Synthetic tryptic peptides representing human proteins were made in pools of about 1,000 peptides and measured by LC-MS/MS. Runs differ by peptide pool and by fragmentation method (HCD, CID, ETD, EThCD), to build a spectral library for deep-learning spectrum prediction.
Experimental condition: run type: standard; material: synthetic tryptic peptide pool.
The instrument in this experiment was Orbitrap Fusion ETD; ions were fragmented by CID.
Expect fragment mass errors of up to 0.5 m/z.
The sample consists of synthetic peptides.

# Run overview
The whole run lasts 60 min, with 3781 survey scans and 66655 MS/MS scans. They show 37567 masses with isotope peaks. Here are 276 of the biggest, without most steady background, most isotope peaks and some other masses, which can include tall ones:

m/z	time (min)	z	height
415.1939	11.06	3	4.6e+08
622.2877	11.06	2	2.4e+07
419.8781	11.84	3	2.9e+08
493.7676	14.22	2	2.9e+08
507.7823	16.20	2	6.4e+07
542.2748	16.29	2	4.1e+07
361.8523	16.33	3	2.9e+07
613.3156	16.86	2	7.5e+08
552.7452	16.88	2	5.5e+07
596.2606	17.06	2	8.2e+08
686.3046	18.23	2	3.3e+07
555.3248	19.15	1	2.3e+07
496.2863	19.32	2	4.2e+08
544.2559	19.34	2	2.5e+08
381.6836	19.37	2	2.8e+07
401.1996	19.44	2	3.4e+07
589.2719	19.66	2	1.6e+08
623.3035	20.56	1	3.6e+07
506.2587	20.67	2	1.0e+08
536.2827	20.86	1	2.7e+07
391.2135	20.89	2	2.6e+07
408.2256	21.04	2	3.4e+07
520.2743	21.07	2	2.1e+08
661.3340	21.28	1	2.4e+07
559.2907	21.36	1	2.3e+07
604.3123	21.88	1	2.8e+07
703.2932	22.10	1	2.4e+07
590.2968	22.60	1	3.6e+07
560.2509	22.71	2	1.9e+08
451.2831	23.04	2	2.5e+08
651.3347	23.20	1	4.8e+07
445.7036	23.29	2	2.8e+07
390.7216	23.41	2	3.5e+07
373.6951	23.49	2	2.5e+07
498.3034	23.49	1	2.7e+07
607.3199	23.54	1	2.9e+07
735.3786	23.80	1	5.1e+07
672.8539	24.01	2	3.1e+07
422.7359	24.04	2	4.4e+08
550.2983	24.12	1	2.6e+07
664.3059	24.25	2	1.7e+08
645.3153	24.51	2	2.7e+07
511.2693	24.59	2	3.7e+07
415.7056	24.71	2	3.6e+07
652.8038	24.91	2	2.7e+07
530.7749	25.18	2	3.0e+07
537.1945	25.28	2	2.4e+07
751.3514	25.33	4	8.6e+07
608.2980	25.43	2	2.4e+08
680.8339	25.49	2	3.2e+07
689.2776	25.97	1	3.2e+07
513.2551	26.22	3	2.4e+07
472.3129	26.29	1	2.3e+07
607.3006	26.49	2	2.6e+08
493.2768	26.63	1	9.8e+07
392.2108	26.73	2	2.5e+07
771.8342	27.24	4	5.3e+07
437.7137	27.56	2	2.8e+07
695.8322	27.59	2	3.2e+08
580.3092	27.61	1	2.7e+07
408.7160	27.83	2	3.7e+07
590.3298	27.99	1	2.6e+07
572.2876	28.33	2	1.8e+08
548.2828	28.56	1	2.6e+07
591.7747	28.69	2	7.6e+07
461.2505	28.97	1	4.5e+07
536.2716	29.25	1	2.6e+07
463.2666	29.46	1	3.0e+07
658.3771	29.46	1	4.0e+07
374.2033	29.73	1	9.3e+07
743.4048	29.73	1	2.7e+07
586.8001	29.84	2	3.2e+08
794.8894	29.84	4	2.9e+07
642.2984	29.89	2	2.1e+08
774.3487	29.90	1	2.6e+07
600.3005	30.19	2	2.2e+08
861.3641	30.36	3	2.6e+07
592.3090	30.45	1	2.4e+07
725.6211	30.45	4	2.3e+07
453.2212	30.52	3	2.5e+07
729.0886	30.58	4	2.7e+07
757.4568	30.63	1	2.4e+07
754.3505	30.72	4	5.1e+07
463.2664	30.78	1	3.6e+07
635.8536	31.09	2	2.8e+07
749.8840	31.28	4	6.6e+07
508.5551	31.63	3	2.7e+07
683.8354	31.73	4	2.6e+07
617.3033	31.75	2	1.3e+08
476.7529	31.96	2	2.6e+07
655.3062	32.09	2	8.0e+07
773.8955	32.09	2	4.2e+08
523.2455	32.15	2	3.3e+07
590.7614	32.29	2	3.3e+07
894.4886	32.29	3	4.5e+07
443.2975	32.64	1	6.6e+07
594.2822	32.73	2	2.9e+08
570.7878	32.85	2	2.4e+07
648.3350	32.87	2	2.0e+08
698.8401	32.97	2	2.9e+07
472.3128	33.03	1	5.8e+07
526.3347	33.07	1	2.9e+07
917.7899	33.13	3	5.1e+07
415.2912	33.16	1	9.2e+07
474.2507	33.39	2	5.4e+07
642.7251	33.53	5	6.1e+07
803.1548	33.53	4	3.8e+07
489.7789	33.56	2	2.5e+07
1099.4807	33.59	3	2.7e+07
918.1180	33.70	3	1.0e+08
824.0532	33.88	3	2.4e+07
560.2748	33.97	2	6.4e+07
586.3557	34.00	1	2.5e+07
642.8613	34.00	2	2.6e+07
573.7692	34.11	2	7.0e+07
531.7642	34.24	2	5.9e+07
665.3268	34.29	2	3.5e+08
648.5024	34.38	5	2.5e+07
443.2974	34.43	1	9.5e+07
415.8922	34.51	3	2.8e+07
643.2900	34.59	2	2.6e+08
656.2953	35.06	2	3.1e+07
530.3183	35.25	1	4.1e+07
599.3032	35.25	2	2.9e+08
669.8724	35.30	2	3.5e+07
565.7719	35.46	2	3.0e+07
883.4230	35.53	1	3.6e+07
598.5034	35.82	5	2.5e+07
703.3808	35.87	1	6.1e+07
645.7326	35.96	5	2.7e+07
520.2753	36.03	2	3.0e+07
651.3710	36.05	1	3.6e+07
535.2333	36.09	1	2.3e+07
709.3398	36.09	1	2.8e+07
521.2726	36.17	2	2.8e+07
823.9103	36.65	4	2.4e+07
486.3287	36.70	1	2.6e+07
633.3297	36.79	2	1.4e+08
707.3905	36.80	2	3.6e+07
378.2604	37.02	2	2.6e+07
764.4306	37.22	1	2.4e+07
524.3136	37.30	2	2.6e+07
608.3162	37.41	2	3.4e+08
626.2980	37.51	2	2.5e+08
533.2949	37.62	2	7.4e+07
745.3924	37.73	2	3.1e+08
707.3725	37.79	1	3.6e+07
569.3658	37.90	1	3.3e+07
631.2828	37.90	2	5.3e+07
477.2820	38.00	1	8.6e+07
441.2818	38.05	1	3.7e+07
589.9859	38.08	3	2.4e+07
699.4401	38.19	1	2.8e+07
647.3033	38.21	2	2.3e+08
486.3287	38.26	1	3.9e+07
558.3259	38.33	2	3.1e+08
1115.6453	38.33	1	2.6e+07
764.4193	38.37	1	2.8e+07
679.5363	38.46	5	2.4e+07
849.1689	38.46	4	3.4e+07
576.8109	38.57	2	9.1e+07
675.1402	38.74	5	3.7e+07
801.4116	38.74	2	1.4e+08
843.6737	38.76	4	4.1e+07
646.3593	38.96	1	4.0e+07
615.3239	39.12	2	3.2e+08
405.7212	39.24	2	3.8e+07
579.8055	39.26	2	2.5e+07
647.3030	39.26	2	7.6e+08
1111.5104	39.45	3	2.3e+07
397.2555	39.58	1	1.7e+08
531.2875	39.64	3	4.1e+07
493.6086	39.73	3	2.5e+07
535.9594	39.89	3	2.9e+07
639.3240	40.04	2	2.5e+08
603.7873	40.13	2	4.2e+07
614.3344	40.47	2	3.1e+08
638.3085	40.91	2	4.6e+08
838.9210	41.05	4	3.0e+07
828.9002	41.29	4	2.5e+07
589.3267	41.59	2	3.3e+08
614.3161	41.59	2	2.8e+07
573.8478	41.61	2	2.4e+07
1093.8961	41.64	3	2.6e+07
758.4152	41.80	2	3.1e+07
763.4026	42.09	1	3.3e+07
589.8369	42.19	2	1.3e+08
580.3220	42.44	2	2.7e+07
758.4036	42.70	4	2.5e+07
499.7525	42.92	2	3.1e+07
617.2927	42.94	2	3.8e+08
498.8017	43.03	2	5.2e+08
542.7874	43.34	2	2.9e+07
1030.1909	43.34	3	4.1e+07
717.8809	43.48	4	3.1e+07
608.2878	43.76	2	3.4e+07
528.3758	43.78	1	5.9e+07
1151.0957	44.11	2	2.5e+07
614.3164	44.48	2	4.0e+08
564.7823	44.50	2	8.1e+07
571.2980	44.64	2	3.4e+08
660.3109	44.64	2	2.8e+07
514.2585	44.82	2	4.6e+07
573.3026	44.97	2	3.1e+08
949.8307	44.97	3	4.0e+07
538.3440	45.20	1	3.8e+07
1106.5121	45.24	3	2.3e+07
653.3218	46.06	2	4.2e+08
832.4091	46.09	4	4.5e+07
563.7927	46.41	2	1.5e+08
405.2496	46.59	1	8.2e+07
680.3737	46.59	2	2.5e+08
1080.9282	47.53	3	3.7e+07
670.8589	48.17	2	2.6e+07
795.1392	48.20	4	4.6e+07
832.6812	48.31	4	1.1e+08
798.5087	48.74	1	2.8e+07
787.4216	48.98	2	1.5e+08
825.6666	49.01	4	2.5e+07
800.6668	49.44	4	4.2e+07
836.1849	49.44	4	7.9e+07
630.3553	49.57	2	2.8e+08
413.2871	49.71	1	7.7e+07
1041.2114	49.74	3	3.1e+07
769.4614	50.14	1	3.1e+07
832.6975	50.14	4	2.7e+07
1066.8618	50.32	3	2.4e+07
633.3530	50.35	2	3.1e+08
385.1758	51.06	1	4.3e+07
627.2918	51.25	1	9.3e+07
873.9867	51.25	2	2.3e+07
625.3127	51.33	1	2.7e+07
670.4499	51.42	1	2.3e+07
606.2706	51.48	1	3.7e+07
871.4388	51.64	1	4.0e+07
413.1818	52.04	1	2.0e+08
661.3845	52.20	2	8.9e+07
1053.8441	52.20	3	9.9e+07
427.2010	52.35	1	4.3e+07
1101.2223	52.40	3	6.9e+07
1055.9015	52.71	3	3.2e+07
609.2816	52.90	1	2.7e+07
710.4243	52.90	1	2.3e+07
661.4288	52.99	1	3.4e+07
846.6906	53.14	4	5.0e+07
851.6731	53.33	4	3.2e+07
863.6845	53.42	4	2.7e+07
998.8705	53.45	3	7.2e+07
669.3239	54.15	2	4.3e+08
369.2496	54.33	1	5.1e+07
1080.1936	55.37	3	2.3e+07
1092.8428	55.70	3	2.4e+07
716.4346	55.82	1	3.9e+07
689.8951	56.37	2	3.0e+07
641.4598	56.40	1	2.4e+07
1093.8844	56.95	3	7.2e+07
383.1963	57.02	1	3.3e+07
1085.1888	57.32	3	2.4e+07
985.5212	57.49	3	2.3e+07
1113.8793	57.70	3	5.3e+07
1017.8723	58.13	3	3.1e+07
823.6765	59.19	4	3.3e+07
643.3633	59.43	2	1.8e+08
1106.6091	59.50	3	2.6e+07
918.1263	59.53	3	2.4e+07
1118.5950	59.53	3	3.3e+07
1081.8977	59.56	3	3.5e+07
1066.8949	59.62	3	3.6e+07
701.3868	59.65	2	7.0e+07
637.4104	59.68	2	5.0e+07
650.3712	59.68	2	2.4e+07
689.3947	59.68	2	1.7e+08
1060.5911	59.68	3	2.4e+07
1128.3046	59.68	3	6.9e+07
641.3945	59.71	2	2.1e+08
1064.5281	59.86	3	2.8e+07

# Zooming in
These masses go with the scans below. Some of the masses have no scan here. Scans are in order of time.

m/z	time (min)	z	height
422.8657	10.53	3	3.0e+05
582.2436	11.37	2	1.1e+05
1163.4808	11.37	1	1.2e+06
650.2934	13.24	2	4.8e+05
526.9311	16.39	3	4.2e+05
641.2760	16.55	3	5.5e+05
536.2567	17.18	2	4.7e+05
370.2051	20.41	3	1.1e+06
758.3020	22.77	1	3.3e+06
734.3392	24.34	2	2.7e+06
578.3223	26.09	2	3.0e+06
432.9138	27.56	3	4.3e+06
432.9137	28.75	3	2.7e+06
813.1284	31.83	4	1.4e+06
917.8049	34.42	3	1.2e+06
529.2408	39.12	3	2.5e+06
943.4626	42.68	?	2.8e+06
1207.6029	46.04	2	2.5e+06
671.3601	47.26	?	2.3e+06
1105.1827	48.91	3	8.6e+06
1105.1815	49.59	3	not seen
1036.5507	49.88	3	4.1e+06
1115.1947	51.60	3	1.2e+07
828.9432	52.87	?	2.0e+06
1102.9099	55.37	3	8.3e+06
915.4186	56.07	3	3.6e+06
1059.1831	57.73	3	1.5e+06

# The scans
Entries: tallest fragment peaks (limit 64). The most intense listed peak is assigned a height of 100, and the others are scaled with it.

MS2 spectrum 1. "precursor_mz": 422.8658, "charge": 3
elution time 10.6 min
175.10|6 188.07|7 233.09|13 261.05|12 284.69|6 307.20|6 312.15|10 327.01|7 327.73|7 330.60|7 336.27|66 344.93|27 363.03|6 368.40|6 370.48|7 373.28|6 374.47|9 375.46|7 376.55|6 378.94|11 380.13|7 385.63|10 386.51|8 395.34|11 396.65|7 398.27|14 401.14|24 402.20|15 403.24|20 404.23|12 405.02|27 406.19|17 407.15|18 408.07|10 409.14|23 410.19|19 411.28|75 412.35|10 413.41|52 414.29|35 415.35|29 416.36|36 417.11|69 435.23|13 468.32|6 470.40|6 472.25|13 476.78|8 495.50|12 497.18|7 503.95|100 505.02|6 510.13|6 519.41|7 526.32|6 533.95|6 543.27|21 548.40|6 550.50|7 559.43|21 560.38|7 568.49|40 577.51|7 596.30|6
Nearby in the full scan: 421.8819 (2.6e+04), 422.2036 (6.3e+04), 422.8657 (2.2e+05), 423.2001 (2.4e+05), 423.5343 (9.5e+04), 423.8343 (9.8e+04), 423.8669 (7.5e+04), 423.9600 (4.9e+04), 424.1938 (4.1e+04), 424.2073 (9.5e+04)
Best candidate: MEHVVQAC(cam)HR
Confidence in the match: near certain, 99%
Assignments: y1 at 175.10, a2 at 233.09, b2 at 261.05, y2 at 312.15, y5++ at 336.27, y6++ at 385.63, b3 or b7++ at 398.27, parent-H2O+++ at 417.11, y7++ at 435.23, y3 at 472.25, b4 at 497.18, y8++ at 503.95, y4 at 543.27, y9++ at 568.49, b5 at 596.30

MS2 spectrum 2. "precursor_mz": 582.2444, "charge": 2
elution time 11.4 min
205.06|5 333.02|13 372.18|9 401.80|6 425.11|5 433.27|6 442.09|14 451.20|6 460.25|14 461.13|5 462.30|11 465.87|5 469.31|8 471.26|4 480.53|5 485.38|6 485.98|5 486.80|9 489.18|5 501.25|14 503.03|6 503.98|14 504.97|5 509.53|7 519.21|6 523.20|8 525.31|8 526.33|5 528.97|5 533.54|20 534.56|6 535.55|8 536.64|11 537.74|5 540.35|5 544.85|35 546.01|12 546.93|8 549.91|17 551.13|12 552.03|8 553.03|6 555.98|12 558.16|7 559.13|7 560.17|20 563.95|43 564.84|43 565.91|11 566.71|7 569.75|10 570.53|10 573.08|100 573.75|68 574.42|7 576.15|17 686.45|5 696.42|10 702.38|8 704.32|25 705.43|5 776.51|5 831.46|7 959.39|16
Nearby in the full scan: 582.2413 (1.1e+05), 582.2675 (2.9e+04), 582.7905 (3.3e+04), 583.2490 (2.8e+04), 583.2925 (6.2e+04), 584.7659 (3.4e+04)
Best candidate: GESSVQNEQEG
Confidence in the match: near certain, 99%
Assignments: y2 at 205.06, y3 at 333.02, b5-H2O at 442.09, b5 at 460.25, b5 M+1 at 461.13, y4 at 462.30, y5-H2O at 558.16, parent-H2O++ at 573.08, y5 at 576.15, b7 at 702.38, y6 at 704.32, y6 M+1 at 705.43, b8 at 831.46, b9 at 959.39

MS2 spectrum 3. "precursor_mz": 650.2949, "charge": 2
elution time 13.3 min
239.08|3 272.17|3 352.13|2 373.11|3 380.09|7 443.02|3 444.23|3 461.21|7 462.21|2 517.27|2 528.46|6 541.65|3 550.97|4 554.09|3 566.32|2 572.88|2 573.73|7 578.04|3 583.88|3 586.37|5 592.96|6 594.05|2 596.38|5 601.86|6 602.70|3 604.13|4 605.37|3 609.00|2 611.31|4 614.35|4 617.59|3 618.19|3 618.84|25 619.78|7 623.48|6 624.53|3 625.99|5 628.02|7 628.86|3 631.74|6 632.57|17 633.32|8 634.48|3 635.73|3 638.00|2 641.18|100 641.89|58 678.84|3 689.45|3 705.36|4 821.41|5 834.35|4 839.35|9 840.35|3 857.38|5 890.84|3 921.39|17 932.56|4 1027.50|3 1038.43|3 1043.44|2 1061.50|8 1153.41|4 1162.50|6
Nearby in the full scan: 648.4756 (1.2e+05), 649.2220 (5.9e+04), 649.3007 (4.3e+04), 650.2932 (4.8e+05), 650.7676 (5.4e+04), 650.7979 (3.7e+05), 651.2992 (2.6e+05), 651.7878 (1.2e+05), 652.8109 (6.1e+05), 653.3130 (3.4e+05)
Best candidate: HTENELDQADK
Confidence in the match: near certain, 99%
Assignments: b2 at 239.08, y4 at 461.21, y4 M+1 at 462.21, b5 at 611.31, parent-H2O++ at 641.18, y6 at 689.45, b7-H2O at 821.41, b7 at 839.35, b7 M+1 at 840.35, y8 at 932.56, b9 at 1038.43, y9-H2O at 1043.44, y9 at 1061.50, b10 at 1153.41, y10 at 1162.50

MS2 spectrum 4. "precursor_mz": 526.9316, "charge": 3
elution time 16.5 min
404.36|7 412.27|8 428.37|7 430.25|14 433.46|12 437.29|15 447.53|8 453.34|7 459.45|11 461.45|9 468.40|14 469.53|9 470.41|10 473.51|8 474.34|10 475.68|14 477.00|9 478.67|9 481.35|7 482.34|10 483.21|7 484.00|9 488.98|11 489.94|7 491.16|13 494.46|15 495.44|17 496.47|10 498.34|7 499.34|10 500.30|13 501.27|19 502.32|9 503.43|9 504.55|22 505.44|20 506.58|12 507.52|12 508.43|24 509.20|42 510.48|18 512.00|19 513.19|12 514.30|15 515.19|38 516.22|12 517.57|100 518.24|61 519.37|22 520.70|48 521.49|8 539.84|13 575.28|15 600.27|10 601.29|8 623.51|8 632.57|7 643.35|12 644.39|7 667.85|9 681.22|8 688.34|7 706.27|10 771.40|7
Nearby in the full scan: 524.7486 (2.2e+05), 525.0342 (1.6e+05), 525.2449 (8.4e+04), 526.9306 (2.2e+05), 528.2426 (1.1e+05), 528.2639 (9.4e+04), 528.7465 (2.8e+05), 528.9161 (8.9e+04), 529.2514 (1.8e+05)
Best candidate: SGHVHSTPFQAGTPR
Confidence in the match: very likely, 90%
Assignments: y4 at 430.25, y8++ at 437.29, b9++ at 475.68, y5 at 501.27, y5 M+1 at 502.32, b5 at 518.24, b5 M+1 at 519.37, b10++ at 539.84, b11++ at 575.28, b7-H2O at 688.34, b7 at 706.27

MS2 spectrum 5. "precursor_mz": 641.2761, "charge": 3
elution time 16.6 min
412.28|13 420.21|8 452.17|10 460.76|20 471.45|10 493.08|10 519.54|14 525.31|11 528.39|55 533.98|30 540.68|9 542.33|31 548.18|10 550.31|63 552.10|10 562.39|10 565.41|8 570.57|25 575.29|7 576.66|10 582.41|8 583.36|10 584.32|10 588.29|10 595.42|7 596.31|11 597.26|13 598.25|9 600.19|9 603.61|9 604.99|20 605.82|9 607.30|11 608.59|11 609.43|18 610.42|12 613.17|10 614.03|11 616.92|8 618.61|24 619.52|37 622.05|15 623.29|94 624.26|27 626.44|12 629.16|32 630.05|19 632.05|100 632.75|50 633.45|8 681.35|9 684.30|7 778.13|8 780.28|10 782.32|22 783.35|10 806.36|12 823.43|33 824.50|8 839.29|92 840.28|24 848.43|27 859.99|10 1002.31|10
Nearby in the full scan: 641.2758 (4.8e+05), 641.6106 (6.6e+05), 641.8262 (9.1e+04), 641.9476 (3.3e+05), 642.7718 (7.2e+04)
Best candidate: IISHSGNNPYGC(cam)EEC(cam)GK
Confidence in the match: near certain, 99%
Assignments: b8++ at 412.28, b9++ at 460.76, y4 at 493.08, b10++ at 542.33, y9++ at 550.31, b6 at 595.42, y10++ at 607.30, y6 at 782.32, y6 M+1 at 783.35, b8 at 823.43, b8 M+1 at 824.50, y7 at 839.29, y7 M+1 at 840.28, y15++ at 848.43, b15++ at 859.99, y8 at 1002.31

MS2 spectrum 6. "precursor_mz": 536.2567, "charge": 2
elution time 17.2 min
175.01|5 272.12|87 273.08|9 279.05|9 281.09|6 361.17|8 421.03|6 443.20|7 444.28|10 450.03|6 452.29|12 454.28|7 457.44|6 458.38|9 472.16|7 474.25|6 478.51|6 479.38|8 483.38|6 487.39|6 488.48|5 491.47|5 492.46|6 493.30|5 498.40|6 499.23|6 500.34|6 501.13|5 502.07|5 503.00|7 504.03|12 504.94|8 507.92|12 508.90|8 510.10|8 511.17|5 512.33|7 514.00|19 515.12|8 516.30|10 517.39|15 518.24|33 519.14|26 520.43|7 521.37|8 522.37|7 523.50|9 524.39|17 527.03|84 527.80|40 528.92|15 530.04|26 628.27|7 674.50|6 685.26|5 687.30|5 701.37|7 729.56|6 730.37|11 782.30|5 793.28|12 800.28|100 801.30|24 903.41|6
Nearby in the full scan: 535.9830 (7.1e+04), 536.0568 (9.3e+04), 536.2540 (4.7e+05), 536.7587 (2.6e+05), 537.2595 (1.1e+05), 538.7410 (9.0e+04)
Best candidate: IGDGGEVGDPR
Confidence in the match: near certain, 99%
Assignments: y1 at 175.01, y2 at 272.12, y4 at 444.28, parent-H2O++ at 527.03, b7 at 628.27, b8 at 685.26, b9-H2O at 782.30, b9 at 800.28, b9 M+1 at 801.30

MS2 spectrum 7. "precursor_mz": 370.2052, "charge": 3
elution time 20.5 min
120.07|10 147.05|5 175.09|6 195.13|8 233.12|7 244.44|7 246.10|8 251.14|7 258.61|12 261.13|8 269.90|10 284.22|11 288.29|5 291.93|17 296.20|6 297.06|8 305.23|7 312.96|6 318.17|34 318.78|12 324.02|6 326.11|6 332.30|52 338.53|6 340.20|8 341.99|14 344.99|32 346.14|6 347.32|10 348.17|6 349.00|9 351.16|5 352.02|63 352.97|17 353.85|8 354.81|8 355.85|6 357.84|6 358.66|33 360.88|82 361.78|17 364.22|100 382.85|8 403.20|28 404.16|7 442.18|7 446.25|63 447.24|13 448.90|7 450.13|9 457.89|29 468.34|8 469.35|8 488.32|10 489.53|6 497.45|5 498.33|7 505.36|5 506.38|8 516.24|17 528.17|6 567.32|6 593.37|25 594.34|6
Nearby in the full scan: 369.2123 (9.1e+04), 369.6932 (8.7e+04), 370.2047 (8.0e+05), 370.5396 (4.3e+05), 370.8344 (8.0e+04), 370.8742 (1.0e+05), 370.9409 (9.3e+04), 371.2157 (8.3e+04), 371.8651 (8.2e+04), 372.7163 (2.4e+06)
Best candidate: GHAHLFTVAR
Confidence in the match: near certain, 99%
Assignments: immonium F at 120.07, y1 at 175.09, b2 at 195.13, y2 at 246.10, b5++ at 258.61, b6++ at 332.30, parent-H2O+++ at 364.22, b4 at 403.20, b4 M+1 at 404.16, y4 at 446.25, y4 M+1 at 447.24, y8++ at 457.89, b5 at 516.24, y5 at 593.37, y5 M+1 at 594.34

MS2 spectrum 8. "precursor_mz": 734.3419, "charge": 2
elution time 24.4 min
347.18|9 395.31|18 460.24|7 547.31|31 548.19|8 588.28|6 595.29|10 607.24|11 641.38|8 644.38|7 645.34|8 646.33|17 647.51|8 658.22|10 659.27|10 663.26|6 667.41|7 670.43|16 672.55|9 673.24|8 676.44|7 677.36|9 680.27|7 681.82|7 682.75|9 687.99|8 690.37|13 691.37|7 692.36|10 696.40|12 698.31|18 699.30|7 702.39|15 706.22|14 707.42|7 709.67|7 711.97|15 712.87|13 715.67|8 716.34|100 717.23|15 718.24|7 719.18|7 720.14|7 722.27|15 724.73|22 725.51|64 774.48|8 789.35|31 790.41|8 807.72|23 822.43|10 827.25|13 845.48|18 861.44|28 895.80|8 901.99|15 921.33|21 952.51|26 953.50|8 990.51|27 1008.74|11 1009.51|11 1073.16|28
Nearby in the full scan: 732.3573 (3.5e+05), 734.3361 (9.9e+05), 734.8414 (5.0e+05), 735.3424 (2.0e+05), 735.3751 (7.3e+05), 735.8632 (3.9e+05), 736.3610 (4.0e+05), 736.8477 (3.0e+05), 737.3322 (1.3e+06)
Best candidate: YDAQESQVSLDGR
Confidence in the match: near certain, 99%
Assignments: y3 at 347.18, y5 at 547.31, y5 M+1 at 548.19, y11++ at 595.29, b5 at 607.24, y6 at 646.33, y6 M+1 at 647.51, parent-H2O++ at 725.51, y7 at 774.48, b7 at 822.43, y8 at 861.44, b8 at 921.33, y9 at 990.51

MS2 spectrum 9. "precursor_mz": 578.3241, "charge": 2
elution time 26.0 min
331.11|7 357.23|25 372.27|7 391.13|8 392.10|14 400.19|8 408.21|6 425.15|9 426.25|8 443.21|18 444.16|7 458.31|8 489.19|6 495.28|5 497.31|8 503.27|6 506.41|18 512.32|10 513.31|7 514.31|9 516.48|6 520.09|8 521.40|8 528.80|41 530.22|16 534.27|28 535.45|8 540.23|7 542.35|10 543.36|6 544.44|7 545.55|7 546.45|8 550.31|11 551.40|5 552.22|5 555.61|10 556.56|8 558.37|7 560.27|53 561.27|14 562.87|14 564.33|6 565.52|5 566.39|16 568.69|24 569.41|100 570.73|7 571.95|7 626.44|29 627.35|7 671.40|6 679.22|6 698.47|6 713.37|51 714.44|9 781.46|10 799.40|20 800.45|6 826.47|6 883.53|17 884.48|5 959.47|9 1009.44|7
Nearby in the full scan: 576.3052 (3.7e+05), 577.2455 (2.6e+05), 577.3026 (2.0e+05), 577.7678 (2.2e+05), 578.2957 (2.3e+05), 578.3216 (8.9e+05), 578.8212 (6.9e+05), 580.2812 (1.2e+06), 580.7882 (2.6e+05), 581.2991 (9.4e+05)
Best candidate: GSQGLSPATPLK
Confidence in the match: near certain, 99%
Assignments: y3 at 357.23, b5-H2O at 425.15, b5 at 443.21, b5 M+1 at 444.16, y4 at 458.31, y10++ at 506.41, y5-NH3 or b6-H2O at 512.32, b6 at 530.22, parent-H2O++ at 569.41, y6 at 626.44, b8 at 698.47, y7 at 713.37, y7 M+1 at 714.44, b9-H2O at 781.46, b9 at 799.40, b9 M+1 at 800.45, y8 at 826.47, y9 at 883.53, y9 M+1 at 884.48, b11 at 1009.44

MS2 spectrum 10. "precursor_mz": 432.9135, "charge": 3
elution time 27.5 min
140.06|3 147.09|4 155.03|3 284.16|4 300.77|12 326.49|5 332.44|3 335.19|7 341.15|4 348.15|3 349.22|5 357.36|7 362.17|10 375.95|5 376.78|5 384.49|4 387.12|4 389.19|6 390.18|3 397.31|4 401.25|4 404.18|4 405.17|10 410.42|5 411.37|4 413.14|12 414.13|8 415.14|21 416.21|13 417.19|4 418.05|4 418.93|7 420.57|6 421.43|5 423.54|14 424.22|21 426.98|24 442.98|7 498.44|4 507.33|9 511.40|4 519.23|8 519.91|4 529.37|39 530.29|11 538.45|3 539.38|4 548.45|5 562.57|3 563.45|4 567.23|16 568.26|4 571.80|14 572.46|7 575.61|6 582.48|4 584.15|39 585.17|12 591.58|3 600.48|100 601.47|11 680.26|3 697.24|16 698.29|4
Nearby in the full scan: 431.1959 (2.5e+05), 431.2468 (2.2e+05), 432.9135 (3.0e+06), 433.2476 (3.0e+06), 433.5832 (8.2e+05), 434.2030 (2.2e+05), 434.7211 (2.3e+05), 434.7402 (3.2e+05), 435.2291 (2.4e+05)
Best candidate: PGEEGNIAIRIK
Confidence in the match: near certain, 99%
Assignments: y1 at 147.09, b2 at 155.03, y5++ at 300.77, b4 at 413.14, y3 at 416.21, y3 M+1 at 417.19, parent-H2O+++ at 426.98, y9++ at 507.33, b10++ at 519.23, y4 at 529.37, y4 M+1 at 530.29, y10++ at 571.80, b6 at 584.15, b6 M+1 at 585.17, y11++ or y5 at 600.48, b7 at 697.24, b7 M+1 at 698.29

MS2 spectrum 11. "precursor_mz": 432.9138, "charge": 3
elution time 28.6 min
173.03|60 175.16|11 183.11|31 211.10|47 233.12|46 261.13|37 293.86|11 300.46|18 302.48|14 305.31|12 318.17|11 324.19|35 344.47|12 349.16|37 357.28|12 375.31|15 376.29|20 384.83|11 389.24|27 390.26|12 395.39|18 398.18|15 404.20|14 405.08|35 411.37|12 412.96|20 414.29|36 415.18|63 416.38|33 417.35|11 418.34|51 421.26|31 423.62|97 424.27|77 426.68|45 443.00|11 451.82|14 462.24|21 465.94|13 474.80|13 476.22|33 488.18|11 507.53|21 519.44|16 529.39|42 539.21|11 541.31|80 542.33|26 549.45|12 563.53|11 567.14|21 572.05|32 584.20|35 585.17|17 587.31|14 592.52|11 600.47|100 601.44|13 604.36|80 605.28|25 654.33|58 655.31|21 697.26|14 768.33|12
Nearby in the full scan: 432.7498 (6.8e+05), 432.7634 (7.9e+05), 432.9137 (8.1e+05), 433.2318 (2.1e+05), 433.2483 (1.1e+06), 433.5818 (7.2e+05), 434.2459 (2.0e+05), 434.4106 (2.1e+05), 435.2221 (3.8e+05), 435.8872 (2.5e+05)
The same precursor as scan 10. Shared peaks include that scan's b6, b7, b10++, y4, y9++ and y10++.
Best candidate: PGEEGNIAIRIK
Confidence in the match: near certain, 99%
Assignments: b7++ at 349.16, y6++ at 357.28, b8++ at 384.83, y7++ at 414.29, y8++ at 443.00, y9++ at 507.53, b10++ at 519.44, y4 at 529.39, y10++ at 572.05, b6 at 584.20, b6 M+1 at 585.17, y5 or y11++ at 600.47, b7 at 697.26, b8 at 768.33

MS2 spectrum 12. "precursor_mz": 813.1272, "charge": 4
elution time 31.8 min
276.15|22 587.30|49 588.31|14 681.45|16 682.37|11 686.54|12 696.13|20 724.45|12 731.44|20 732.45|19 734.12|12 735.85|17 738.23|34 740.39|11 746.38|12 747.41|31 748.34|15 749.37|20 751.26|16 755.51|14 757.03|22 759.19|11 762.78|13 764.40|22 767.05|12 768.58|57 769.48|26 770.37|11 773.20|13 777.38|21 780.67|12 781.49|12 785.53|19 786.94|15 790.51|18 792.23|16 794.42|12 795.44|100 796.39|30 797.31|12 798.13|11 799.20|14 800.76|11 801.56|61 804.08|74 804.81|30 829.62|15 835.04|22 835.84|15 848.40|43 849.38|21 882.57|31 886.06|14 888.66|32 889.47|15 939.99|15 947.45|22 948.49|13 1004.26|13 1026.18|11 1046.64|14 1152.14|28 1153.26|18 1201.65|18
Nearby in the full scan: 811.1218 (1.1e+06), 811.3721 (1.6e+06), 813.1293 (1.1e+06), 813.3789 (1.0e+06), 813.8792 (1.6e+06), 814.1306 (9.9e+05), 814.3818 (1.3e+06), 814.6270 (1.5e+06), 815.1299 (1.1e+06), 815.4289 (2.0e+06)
Best candidate: GPVHLHC(cam)SVSVC(cam)QPAETPSC(cam)VVTC(cam)PDLSR
Confidence in the match: very likely, 90%
Assignments: y5 at 587.30, y5 M+1 at 588.31, b13++ at 731.44, y13++ at 746.38, y6 at 747.41, y6 M+1 at 748.34, b21+++ at 768.58, b7 or b22+++ at 801.56, y7 at 848.40, y7 M+1 at 849.38, b24+++ at 888.66, y8 at 947.45, y8 M+1 at 948.49, y9 at 1046.64, b21++ at 1152.14, b22++ at 1201.65

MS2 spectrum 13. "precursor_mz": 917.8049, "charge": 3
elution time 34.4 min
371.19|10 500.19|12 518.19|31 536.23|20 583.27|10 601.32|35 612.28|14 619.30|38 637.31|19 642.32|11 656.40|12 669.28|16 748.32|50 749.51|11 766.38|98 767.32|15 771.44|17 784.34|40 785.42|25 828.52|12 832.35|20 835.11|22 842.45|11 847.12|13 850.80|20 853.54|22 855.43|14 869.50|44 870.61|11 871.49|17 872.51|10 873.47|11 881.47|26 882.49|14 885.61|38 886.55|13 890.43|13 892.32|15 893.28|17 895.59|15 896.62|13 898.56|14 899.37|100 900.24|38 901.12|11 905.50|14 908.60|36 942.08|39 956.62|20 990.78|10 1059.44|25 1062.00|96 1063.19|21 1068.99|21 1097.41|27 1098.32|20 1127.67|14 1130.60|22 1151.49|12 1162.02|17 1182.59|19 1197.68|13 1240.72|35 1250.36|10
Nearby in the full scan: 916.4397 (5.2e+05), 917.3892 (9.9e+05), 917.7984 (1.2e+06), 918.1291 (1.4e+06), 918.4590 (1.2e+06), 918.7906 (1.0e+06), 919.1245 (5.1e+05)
Best candidate: PLNKMTAISPEPQTLASTEQNEVPR
Confidence in the match: very likely, 90%
Assignments: y3 at 371.19, y4 at 500.19, b16++ at 847.12, y7-H2O at 853.54, b8 at 869.50, b8 M+1 at 870.61, y7 at 871.49, y7 M+1 at 872.51, y24+++ at 885.61, b17++ at 890.43, y16++ at 898.56, y17++ at 942.08, b9 at 956.62, y9 at 1059.44, y10 at 1130.60, b11 at 1182.59, b23++ at 1240.72

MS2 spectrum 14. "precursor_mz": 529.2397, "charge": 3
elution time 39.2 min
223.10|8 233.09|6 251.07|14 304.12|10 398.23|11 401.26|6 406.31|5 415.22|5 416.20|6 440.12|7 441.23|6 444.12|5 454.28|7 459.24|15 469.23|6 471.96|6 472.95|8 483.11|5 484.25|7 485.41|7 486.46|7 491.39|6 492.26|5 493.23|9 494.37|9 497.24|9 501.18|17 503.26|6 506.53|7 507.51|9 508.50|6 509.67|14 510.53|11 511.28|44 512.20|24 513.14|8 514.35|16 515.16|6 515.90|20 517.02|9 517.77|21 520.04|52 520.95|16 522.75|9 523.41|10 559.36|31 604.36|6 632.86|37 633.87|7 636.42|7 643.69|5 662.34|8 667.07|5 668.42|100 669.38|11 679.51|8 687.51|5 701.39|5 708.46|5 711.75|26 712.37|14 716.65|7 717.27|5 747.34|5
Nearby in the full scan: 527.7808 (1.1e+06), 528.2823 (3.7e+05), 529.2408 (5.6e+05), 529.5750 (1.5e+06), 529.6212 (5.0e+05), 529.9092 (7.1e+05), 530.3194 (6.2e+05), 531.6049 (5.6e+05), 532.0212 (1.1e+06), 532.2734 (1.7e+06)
Best candidate: YSAFSLGYEFHAGH
Confidence in the match: near certain, 99%
Assignments: a2 at 223.10, b2-H2O at 233.09, b2 at 251.07, b3-H2O at 304.12, y8++ at 459.24, b4 at 469.23, b9++ at 509.67, y9++ at 515.90, parent-H2O+++ at 523.41, y10++ at 559.36, y11++ at 632.86, y12++ at 668.42, y13++ at 711.75

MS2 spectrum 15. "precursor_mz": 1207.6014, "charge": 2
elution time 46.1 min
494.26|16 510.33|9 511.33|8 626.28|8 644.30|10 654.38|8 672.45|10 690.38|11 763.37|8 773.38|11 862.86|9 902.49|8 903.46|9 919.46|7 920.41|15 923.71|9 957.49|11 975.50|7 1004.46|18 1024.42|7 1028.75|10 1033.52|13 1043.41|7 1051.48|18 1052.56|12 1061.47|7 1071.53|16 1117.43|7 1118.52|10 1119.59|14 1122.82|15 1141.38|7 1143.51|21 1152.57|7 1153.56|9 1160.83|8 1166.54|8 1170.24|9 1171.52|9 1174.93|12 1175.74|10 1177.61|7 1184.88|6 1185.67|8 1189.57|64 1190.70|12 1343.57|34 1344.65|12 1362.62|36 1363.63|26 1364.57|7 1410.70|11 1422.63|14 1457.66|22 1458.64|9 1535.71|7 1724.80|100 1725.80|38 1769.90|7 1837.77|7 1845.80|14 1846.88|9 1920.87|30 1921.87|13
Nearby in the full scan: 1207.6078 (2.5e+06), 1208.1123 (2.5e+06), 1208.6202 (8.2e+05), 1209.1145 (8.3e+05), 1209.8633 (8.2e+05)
Best candidate: AVASTFIPGLNPQNPHYIPGYTG
Confidence in the match: very likely, 90%
Assignments: y5 at 494.26, y12++ or b7-H2O at 672.45, b7 at 690.38, y16++ at 862.86, y17++ at 919.46, b10 at 957.49, y9 at 1004.46, b11 at 1071.53, y10 at 1118.52, b21++ at 1119.59, y21++ at 1122.82, b22++ at 1170.24, y12 at 1343.57, y12 M+1 at 1344.65, b14 at 1410.70, y13 at 1457.66, y13 M+1 at 1458.64, y16 at 1724.80, y16 M+1 at 1725.80, y17 at 1837.77, b18 at 1920.87, b18 M+1 at 1921.87

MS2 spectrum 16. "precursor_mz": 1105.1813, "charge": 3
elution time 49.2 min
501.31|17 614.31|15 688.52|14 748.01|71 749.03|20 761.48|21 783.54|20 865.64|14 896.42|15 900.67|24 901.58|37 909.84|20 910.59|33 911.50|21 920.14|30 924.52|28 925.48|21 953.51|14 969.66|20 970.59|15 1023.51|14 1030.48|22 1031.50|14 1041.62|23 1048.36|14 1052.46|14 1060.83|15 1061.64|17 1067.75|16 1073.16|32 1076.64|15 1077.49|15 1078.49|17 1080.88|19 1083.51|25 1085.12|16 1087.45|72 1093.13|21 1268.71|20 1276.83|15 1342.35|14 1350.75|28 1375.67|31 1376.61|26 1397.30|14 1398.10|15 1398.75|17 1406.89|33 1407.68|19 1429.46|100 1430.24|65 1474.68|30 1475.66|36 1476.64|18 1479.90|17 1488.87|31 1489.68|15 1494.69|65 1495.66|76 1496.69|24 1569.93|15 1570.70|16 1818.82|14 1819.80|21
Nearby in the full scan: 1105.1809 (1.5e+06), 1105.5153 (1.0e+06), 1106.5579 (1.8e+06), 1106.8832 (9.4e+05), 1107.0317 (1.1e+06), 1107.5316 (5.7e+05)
Best candidate: SYQVSLHC(cam)TWLVGTDAPEDTQYFLYYR via the M+1 peak
Confidence in the match: likely, 75%
Other possibilities: SYQ(deam)VSLHC(cam)TWLVGTDAPEDTQYFLYYR [long shot, 15%]
The 1 Da shift has two readings: isotope or deamidation.
Assignments, assuming the first: y3 at 501.31, y4 at 614.31, b11++ at 688.52, y11++ at 748.01, y5 at 761.48, y12++ at 783.54, b15-H2O++ at 865.64, b16++ at 909.84, y15++ at 920.14, y6 at 924.52, y6 M+1 at 925.48, y16++ at 969.66, y7 at 1052.46, b9 at 1076.64, b19++ at 1080.88, y9 at 1268.71, b22++ at 1276.83, b11 at 1375.67, b11 M+1 at 1376.61, b24++ at 1406.89, b12 at 1474.68, y11 at 1494.69, b26++ at 1569.93, b16 at 1818.82

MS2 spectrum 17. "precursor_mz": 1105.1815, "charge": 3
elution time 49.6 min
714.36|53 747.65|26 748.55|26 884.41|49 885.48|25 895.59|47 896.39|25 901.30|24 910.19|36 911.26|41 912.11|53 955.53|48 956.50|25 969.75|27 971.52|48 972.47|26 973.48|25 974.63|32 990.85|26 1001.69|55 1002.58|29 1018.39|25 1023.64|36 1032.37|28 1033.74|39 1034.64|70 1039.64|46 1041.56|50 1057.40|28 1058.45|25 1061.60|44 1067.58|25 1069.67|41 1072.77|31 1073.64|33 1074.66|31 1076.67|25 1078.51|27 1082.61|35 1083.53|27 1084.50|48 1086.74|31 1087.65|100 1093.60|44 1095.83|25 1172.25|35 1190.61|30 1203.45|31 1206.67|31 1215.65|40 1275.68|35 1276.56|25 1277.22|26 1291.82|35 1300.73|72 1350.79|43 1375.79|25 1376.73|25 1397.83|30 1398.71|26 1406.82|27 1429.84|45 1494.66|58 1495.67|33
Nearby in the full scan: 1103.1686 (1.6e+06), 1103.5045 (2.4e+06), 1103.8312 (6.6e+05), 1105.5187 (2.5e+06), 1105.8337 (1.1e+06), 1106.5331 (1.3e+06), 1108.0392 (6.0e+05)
Best candidate: SYQVSLHC(cam)TWLVGTDAPEDTQYFLYYR via the M+1 peak
Confidence in the match: toss-up, 55%
Assignments: b16++ at 910.19, y16++ at 969.75, b9 at 1076.67, b11 at 1375.79, b11 M+1 at 1376.73, y10 or b24-H2O++ at 1397.83, b24++ at 1406.82, y11 at 1494.66, y11 M+1 at 1495.67

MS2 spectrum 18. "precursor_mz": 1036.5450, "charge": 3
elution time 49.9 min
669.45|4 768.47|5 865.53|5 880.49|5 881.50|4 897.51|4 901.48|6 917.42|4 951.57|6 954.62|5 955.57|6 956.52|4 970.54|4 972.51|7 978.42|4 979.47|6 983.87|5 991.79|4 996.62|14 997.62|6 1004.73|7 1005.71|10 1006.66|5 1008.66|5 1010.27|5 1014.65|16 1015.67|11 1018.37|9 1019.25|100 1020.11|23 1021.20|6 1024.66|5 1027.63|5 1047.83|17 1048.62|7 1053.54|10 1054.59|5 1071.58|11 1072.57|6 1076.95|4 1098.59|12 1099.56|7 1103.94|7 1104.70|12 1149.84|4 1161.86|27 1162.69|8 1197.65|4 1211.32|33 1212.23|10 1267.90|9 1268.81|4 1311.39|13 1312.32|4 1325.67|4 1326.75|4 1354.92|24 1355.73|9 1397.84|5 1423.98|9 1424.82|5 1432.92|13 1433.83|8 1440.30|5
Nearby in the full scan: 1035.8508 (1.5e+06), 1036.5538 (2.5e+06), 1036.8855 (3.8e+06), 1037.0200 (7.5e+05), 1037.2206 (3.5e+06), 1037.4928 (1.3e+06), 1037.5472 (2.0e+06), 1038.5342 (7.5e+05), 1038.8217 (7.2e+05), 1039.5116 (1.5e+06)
Best candidate: SAAGLSSLVDLGPPLM(ox)EKQVFAYSTATIPK
Confidence in the match: near certain, 99%
Assignments: b8-H2O at 669.45, b9-H2O at 768.47, y15++ at 865.53, y8 at 880.49, b10 at 901.48, y9 at 951.57, y17++ at 970.54, b11-H2O or b20-H2O++ at 996.62, b20++ at 1005.71, b11 at 1014.65, b11 M+1 at 1015.67, y18++ at 1019.25, y19++ at 1047.83, b12-H2O at 1053.54, b12-H2O M+1 at 1054.59, b12 at 1071.58, b12 M+1 at 1072.57, y10 at 1098.59, y10 M+1 at 1099.56, y21++ at 1161.86, y11 at 1197.65, y22++ at 1211.32, y23++ at 1267.90, y24++ at 1311.39, y25++ at 1354.92, b28-H2O++ at 1423.98, b28++ at 1432.92

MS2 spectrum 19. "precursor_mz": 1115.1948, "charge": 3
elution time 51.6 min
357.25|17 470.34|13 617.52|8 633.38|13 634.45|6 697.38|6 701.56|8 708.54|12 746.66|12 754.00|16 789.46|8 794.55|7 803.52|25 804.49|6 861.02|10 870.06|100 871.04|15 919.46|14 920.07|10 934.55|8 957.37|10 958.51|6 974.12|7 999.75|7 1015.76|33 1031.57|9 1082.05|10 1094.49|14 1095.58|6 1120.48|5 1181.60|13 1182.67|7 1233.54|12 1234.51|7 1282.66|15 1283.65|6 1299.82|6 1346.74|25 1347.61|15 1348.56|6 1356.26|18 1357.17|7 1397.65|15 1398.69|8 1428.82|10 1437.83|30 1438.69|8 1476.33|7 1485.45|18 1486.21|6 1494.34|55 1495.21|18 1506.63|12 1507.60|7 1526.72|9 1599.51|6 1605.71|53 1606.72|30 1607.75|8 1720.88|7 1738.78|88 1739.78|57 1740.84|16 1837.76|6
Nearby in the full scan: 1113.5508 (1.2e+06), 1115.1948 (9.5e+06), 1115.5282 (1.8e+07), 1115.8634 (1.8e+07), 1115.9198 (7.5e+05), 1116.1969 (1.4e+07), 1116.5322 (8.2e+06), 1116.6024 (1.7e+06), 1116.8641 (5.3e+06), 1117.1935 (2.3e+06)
Best candidate: LGSC(cam)SHPAFYLLC(cam)VPDEDTSC(cam)STIYLPLK
Confidence in the match: near certain, 99%
Assignments: y3 at 357.25, y4 at 470.34, b11++ at 617.52, y5 at 633.38, y5 M+1 at 634.45, y6 at 746.66, b13++ at 754.00, b14-H2O++ at 794.55, b14++ at 803.52, y15-H2O++ at 861.02, y15++ at 870.06, y16++ at 919.46, y8 at 934.55, b9 at 957.37, b9 M+1 at 958.51, b17++ at 974.12, y17++ at 999.75, b18++ at 1031.57, b19++ at 1082.05, y9 at 1094.49, y9 M+1 at 1095.58, b10 at 1120.48, y10 at 1181.60, y10 M+1 at 1182.67, b11 at 1233.54, b11 M+1 at 1234.51, y11 at 1282.66, y11 M+1 at 1283.65, b23++ at 1299.82, b12 at 1346.74, b12 M+1 at 1347.61, b24++ at 1356.26, y12 at 1397.65, y12 M+1 at 1398.69, b25-H2O++ at 1428.82, b25++ at 1437.83, b26++ at 1494.34, b13 at 1506.63, b13 M+1 at 1507.60, y13 at 1526.72, b28++ at 1599.51, b14 at 1605.71, b14 M+1 at 1606.72, y15-H2O at 1720.88, y15 at 1738.78, y15 M+1 at 1739.78, y16 at 1837.76

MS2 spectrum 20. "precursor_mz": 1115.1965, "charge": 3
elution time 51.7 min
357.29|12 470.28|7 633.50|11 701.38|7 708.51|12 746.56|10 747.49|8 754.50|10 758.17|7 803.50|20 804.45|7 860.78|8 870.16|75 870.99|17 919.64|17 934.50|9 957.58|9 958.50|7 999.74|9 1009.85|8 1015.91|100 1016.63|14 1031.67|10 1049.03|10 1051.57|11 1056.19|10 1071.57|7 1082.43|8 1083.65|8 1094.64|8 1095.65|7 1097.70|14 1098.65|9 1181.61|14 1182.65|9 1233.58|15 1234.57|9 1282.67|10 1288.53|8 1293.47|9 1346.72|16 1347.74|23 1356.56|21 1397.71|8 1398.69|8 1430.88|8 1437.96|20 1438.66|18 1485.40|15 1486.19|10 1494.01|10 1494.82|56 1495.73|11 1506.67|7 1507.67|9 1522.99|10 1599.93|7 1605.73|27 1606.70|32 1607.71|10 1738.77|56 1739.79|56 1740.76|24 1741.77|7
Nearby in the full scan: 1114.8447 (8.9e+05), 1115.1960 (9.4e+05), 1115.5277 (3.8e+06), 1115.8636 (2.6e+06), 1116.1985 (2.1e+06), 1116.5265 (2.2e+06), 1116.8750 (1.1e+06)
The same precursor as scan 19 and at about the same time. Recurring here: that scan's y9, y10, y11, y12, y15, y15++, y16++ and y17++.
Best candidate: LGSC(cam)SHPAFYLLC(cam)VPDEDTSC(cam)STIYLPLK
Confidence in the match: near certain, 99%
Assignments: y3 at 357.29, y4 at 470.28, y5 at 633.50, y6 at 746.56, b14++ at 803.50, y15-H2O++ at 860.78, y15++ at 870.16, y16++ at 919.64, y8 at 934.50, b9 at 957.58, y17++ at 999.74, b18++ at 1031.67, y18++ at 1056.19, b19++ at 1082.43, y9 at 1094.64, y9 M+1 at 1095.65, y10 at 1181.61, y10 M+1 at 1182.65, b11 at 1233.58, b11 M+1 at 1234.57, y11 at 1282.67, b12 at 1346.72, b24++ at 1356.56, y12 at 1397.71, y12 M+1 at 1398.69, b25++ at 1437.96, b26-H2O++ at 1485.40, b26++ at 1494.01, b13 at 1506.67, b14 at 1605.73, y28-H2O++ at 1606.70, y15 at 1738.77, y15 M+1 at 1739.79

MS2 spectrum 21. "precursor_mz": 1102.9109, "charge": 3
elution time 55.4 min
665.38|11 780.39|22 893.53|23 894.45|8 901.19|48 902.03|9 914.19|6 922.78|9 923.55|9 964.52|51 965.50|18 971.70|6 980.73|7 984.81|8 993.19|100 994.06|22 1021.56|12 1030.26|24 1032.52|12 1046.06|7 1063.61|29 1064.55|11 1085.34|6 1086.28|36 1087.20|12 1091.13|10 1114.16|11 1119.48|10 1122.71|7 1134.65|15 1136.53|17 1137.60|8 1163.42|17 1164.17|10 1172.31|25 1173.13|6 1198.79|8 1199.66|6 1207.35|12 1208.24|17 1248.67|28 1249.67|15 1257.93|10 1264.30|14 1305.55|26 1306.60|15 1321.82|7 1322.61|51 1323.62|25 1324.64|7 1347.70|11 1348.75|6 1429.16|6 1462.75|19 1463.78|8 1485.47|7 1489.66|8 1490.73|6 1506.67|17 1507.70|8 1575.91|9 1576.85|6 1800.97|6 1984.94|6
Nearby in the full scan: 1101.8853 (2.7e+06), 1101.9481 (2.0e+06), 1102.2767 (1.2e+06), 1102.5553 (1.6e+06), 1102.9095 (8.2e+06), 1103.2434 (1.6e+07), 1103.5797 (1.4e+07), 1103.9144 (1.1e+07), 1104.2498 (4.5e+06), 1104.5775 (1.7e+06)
Best candidate: QELTAHLTNQWPSPGALDVNAVALDTLLYR
Confidence in the match: near certain, 99%
Assignments: y5 at 665.38, y6 at 780.39, y7 at 893.53, y17++ at 901.19, y8 at 964.52, y8 M+1 at 965.50, b18++ at 980.73, y19++ at 993.19, b19++ at 1030.26, y9 at 1063.61, y9 M+1 at 1064.55, y20++ at 1086.28, b10-NH3 at 1119.48, b21++ at 1122.71, y10 at 1134.65, b10 at 1136.53, b10 M+1 at 1137.60, b22++ at 1172.31, b23-H2O++ or y22-NH3++ at 1198.79, y22++ at 1207.35, y11 at 1248.67, y11 M+1 at 1249.67, y23++ at 1257.93, b24++ at 1264.30, b11-NH3 at 1305.55, b11-NH3 M+1 at 1306.60, b25++ at 1321.82, b11 at 1322.61, b11 M+1 at 1323.62, y12 at 1347.70, y12 M+1 at 1348.75, b27++ at 1429.16, y13 at 1462.75, y13 M+1 at 1463.78, b28++ at 1485.47, b13-NH3 at 1489.66, b13-NH3 M+1 at 1490.73, b13 at 1506.67, b13 M+1 at 1507.70, y14 at 1575.91, y14 M+1 at 1576.85, y17 at 1800.97, y19 at 1984.94

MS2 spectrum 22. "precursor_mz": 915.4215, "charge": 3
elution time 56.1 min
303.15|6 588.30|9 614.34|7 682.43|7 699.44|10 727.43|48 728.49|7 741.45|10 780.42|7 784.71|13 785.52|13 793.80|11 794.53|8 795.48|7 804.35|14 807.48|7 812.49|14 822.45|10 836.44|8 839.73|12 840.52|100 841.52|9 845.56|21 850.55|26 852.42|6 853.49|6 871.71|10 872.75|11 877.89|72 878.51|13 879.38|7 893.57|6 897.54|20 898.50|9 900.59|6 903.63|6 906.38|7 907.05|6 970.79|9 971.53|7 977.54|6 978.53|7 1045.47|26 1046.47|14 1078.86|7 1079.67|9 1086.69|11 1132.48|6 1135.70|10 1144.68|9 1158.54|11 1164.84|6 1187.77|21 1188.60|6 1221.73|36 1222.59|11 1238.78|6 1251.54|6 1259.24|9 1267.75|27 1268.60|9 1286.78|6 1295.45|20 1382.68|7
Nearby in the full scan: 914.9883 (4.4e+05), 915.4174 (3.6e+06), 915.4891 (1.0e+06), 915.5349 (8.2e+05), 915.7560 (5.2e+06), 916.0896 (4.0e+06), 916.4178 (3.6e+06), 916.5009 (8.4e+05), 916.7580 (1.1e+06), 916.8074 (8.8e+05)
Best candidate: LPC(cam)SDNC(cam)TALMVSHILQSELGDFH
Confidence in the match: near certain, 99%
Assignments: y2 at 303.15, y5 at 588.30, y13++ at 741.45, b14-H2O++ at 784.71, b14++ at 793.80, y7 at 804.35, y22+++ at 845.56, b15++ at 850.55, y23+++ at 877.89, b16++ at 907.05, b17++ at 970.79, y9 at 1045.47, y9 M+1 at 1046.47, b19++ at 1078.86, y19++ at 1086.69, b10 at 1132.48, b20++ at 1135.70, y10 at 1158.54, y21++ at 1187.77, b22++ at 1221.73, y22++ at 1267.75, y11 or b23++ at 1295.45, y12 at 1382.68

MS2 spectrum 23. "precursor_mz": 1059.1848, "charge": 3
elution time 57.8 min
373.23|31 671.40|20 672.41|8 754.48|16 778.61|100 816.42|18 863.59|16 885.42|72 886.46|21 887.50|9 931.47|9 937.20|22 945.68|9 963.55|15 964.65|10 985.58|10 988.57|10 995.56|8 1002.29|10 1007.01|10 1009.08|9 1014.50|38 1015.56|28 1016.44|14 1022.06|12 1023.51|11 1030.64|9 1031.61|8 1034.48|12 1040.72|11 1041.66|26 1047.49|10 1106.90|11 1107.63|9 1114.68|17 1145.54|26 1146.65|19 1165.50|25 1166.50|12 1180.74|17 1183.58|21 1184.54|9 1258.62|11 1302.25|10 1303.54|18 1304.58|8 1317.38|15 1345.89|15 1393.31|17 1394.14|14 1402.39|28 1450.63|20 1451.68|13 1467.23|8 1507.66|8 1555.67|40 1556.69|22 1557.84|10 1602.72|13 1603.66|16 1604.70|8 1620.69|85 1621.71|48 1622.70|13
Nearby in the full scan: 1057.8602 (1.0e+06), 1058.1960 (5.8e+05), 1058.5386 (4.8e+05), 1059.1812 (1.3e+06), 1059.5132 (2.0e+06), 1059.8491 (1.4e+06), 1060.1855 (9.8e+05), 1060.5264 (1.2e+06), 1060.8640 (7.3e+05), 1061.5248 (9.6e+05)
Best candidate: ATADTC(cam)QSIQNLFGIPAELMEPSQSLPEK
Confidence in the match: very likely, 90%
Assignments: y3 at 373.23, b14++ at 754.48, y14++ at 778.61, y16++ at 863.59, y8 at 885.42, y8 M+1 at 886.46, y17++ at 937.20, b19-H2O++ at 1007.01, y9 at 1014.50, y9 M+1 at 1015.56, y19-H2O++ at 1041.66, y20++ at 1114.68, y10 at 1145.54, y10 M+1 at 1146.65, y11 at 1258.62, b24++ at 1302.25, b12 at 1303.54, b12 M+1 at 1304.58, b25++ at 1345.89, b26-H2O++ at 1393.31, b26++ at 1402.39, b13 at 1450.63, b13 M+1 at 1451.68, b14 at 1507.66, y14 at 1555.67, y14 M+1 at 1556.69, b15-H2O at 1602.72, b15 at 1620.69, b15 M+1 at 1621.71

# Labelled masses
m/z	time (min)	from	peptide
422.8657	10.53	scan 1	MEHVVQAC(cam)HR
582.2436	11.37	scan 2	GESSVQNEQEG
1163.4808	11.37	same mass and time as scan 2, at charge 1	GESSVQNEQEG
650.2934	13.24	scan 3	HTENELDQADK
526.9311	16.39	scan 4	SGHVHSTPFQAGTPR
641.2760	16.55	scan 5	IISHSGNNPYGC(cam)EEC(cam)GK
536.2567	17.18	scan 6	IGDGGEVGDPR
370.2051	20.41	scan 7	GHAHLFTVAR
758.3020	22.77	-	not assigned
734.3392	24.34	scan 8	YDAQESQVSLDGR
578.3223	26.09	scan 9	GSQGLSPATPLK
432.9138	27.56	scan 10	PGEEGNIAIRIK
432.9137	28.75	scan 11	PGEEGNIAIRIK
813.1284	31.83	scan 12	GPVHLHC(cam)SVSVC(cam)QPAETPSC(cam)VVTC(cam)PDLSR
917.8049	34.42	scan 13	PLNKMTAISPEPQTLASTEQNEVPR
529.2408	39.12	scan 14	YSAFSLGYEFHAGH
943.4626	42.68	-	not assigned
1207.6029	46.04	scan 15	AVASTFIPGLNPQNPHYIPGYTG
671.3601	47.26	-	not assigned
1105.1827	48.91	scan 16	SYQVSLHC(cam)TWLVGTDAPEDTQYFLYYR via the M+1 peak (uncertain)
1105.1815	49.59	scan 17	SYQVSLHC(cam)TWLVGTDAPEDTQYFLYYR via the M+1 peak (uncertain)
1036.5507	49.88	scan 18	SAAGLSSLVDLGPPLM(ox)EKQVFAYSTATIPK
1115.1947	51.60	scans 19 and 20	LGSC(cam)SHPAFYLLC(cam)VPDEDTSC(cam)STIYLPLK
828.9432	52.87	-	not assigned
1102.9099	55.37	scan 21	QELTAHLTNQWPSPGALDVNAVALDTLLYR
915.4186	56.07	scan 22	LPC(cam)SDNC(cam)TALMVSHILQSELGDFH
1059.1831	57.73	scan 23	ATADTC(cam)QSIQNLFGIPAELMEPSQSLPEK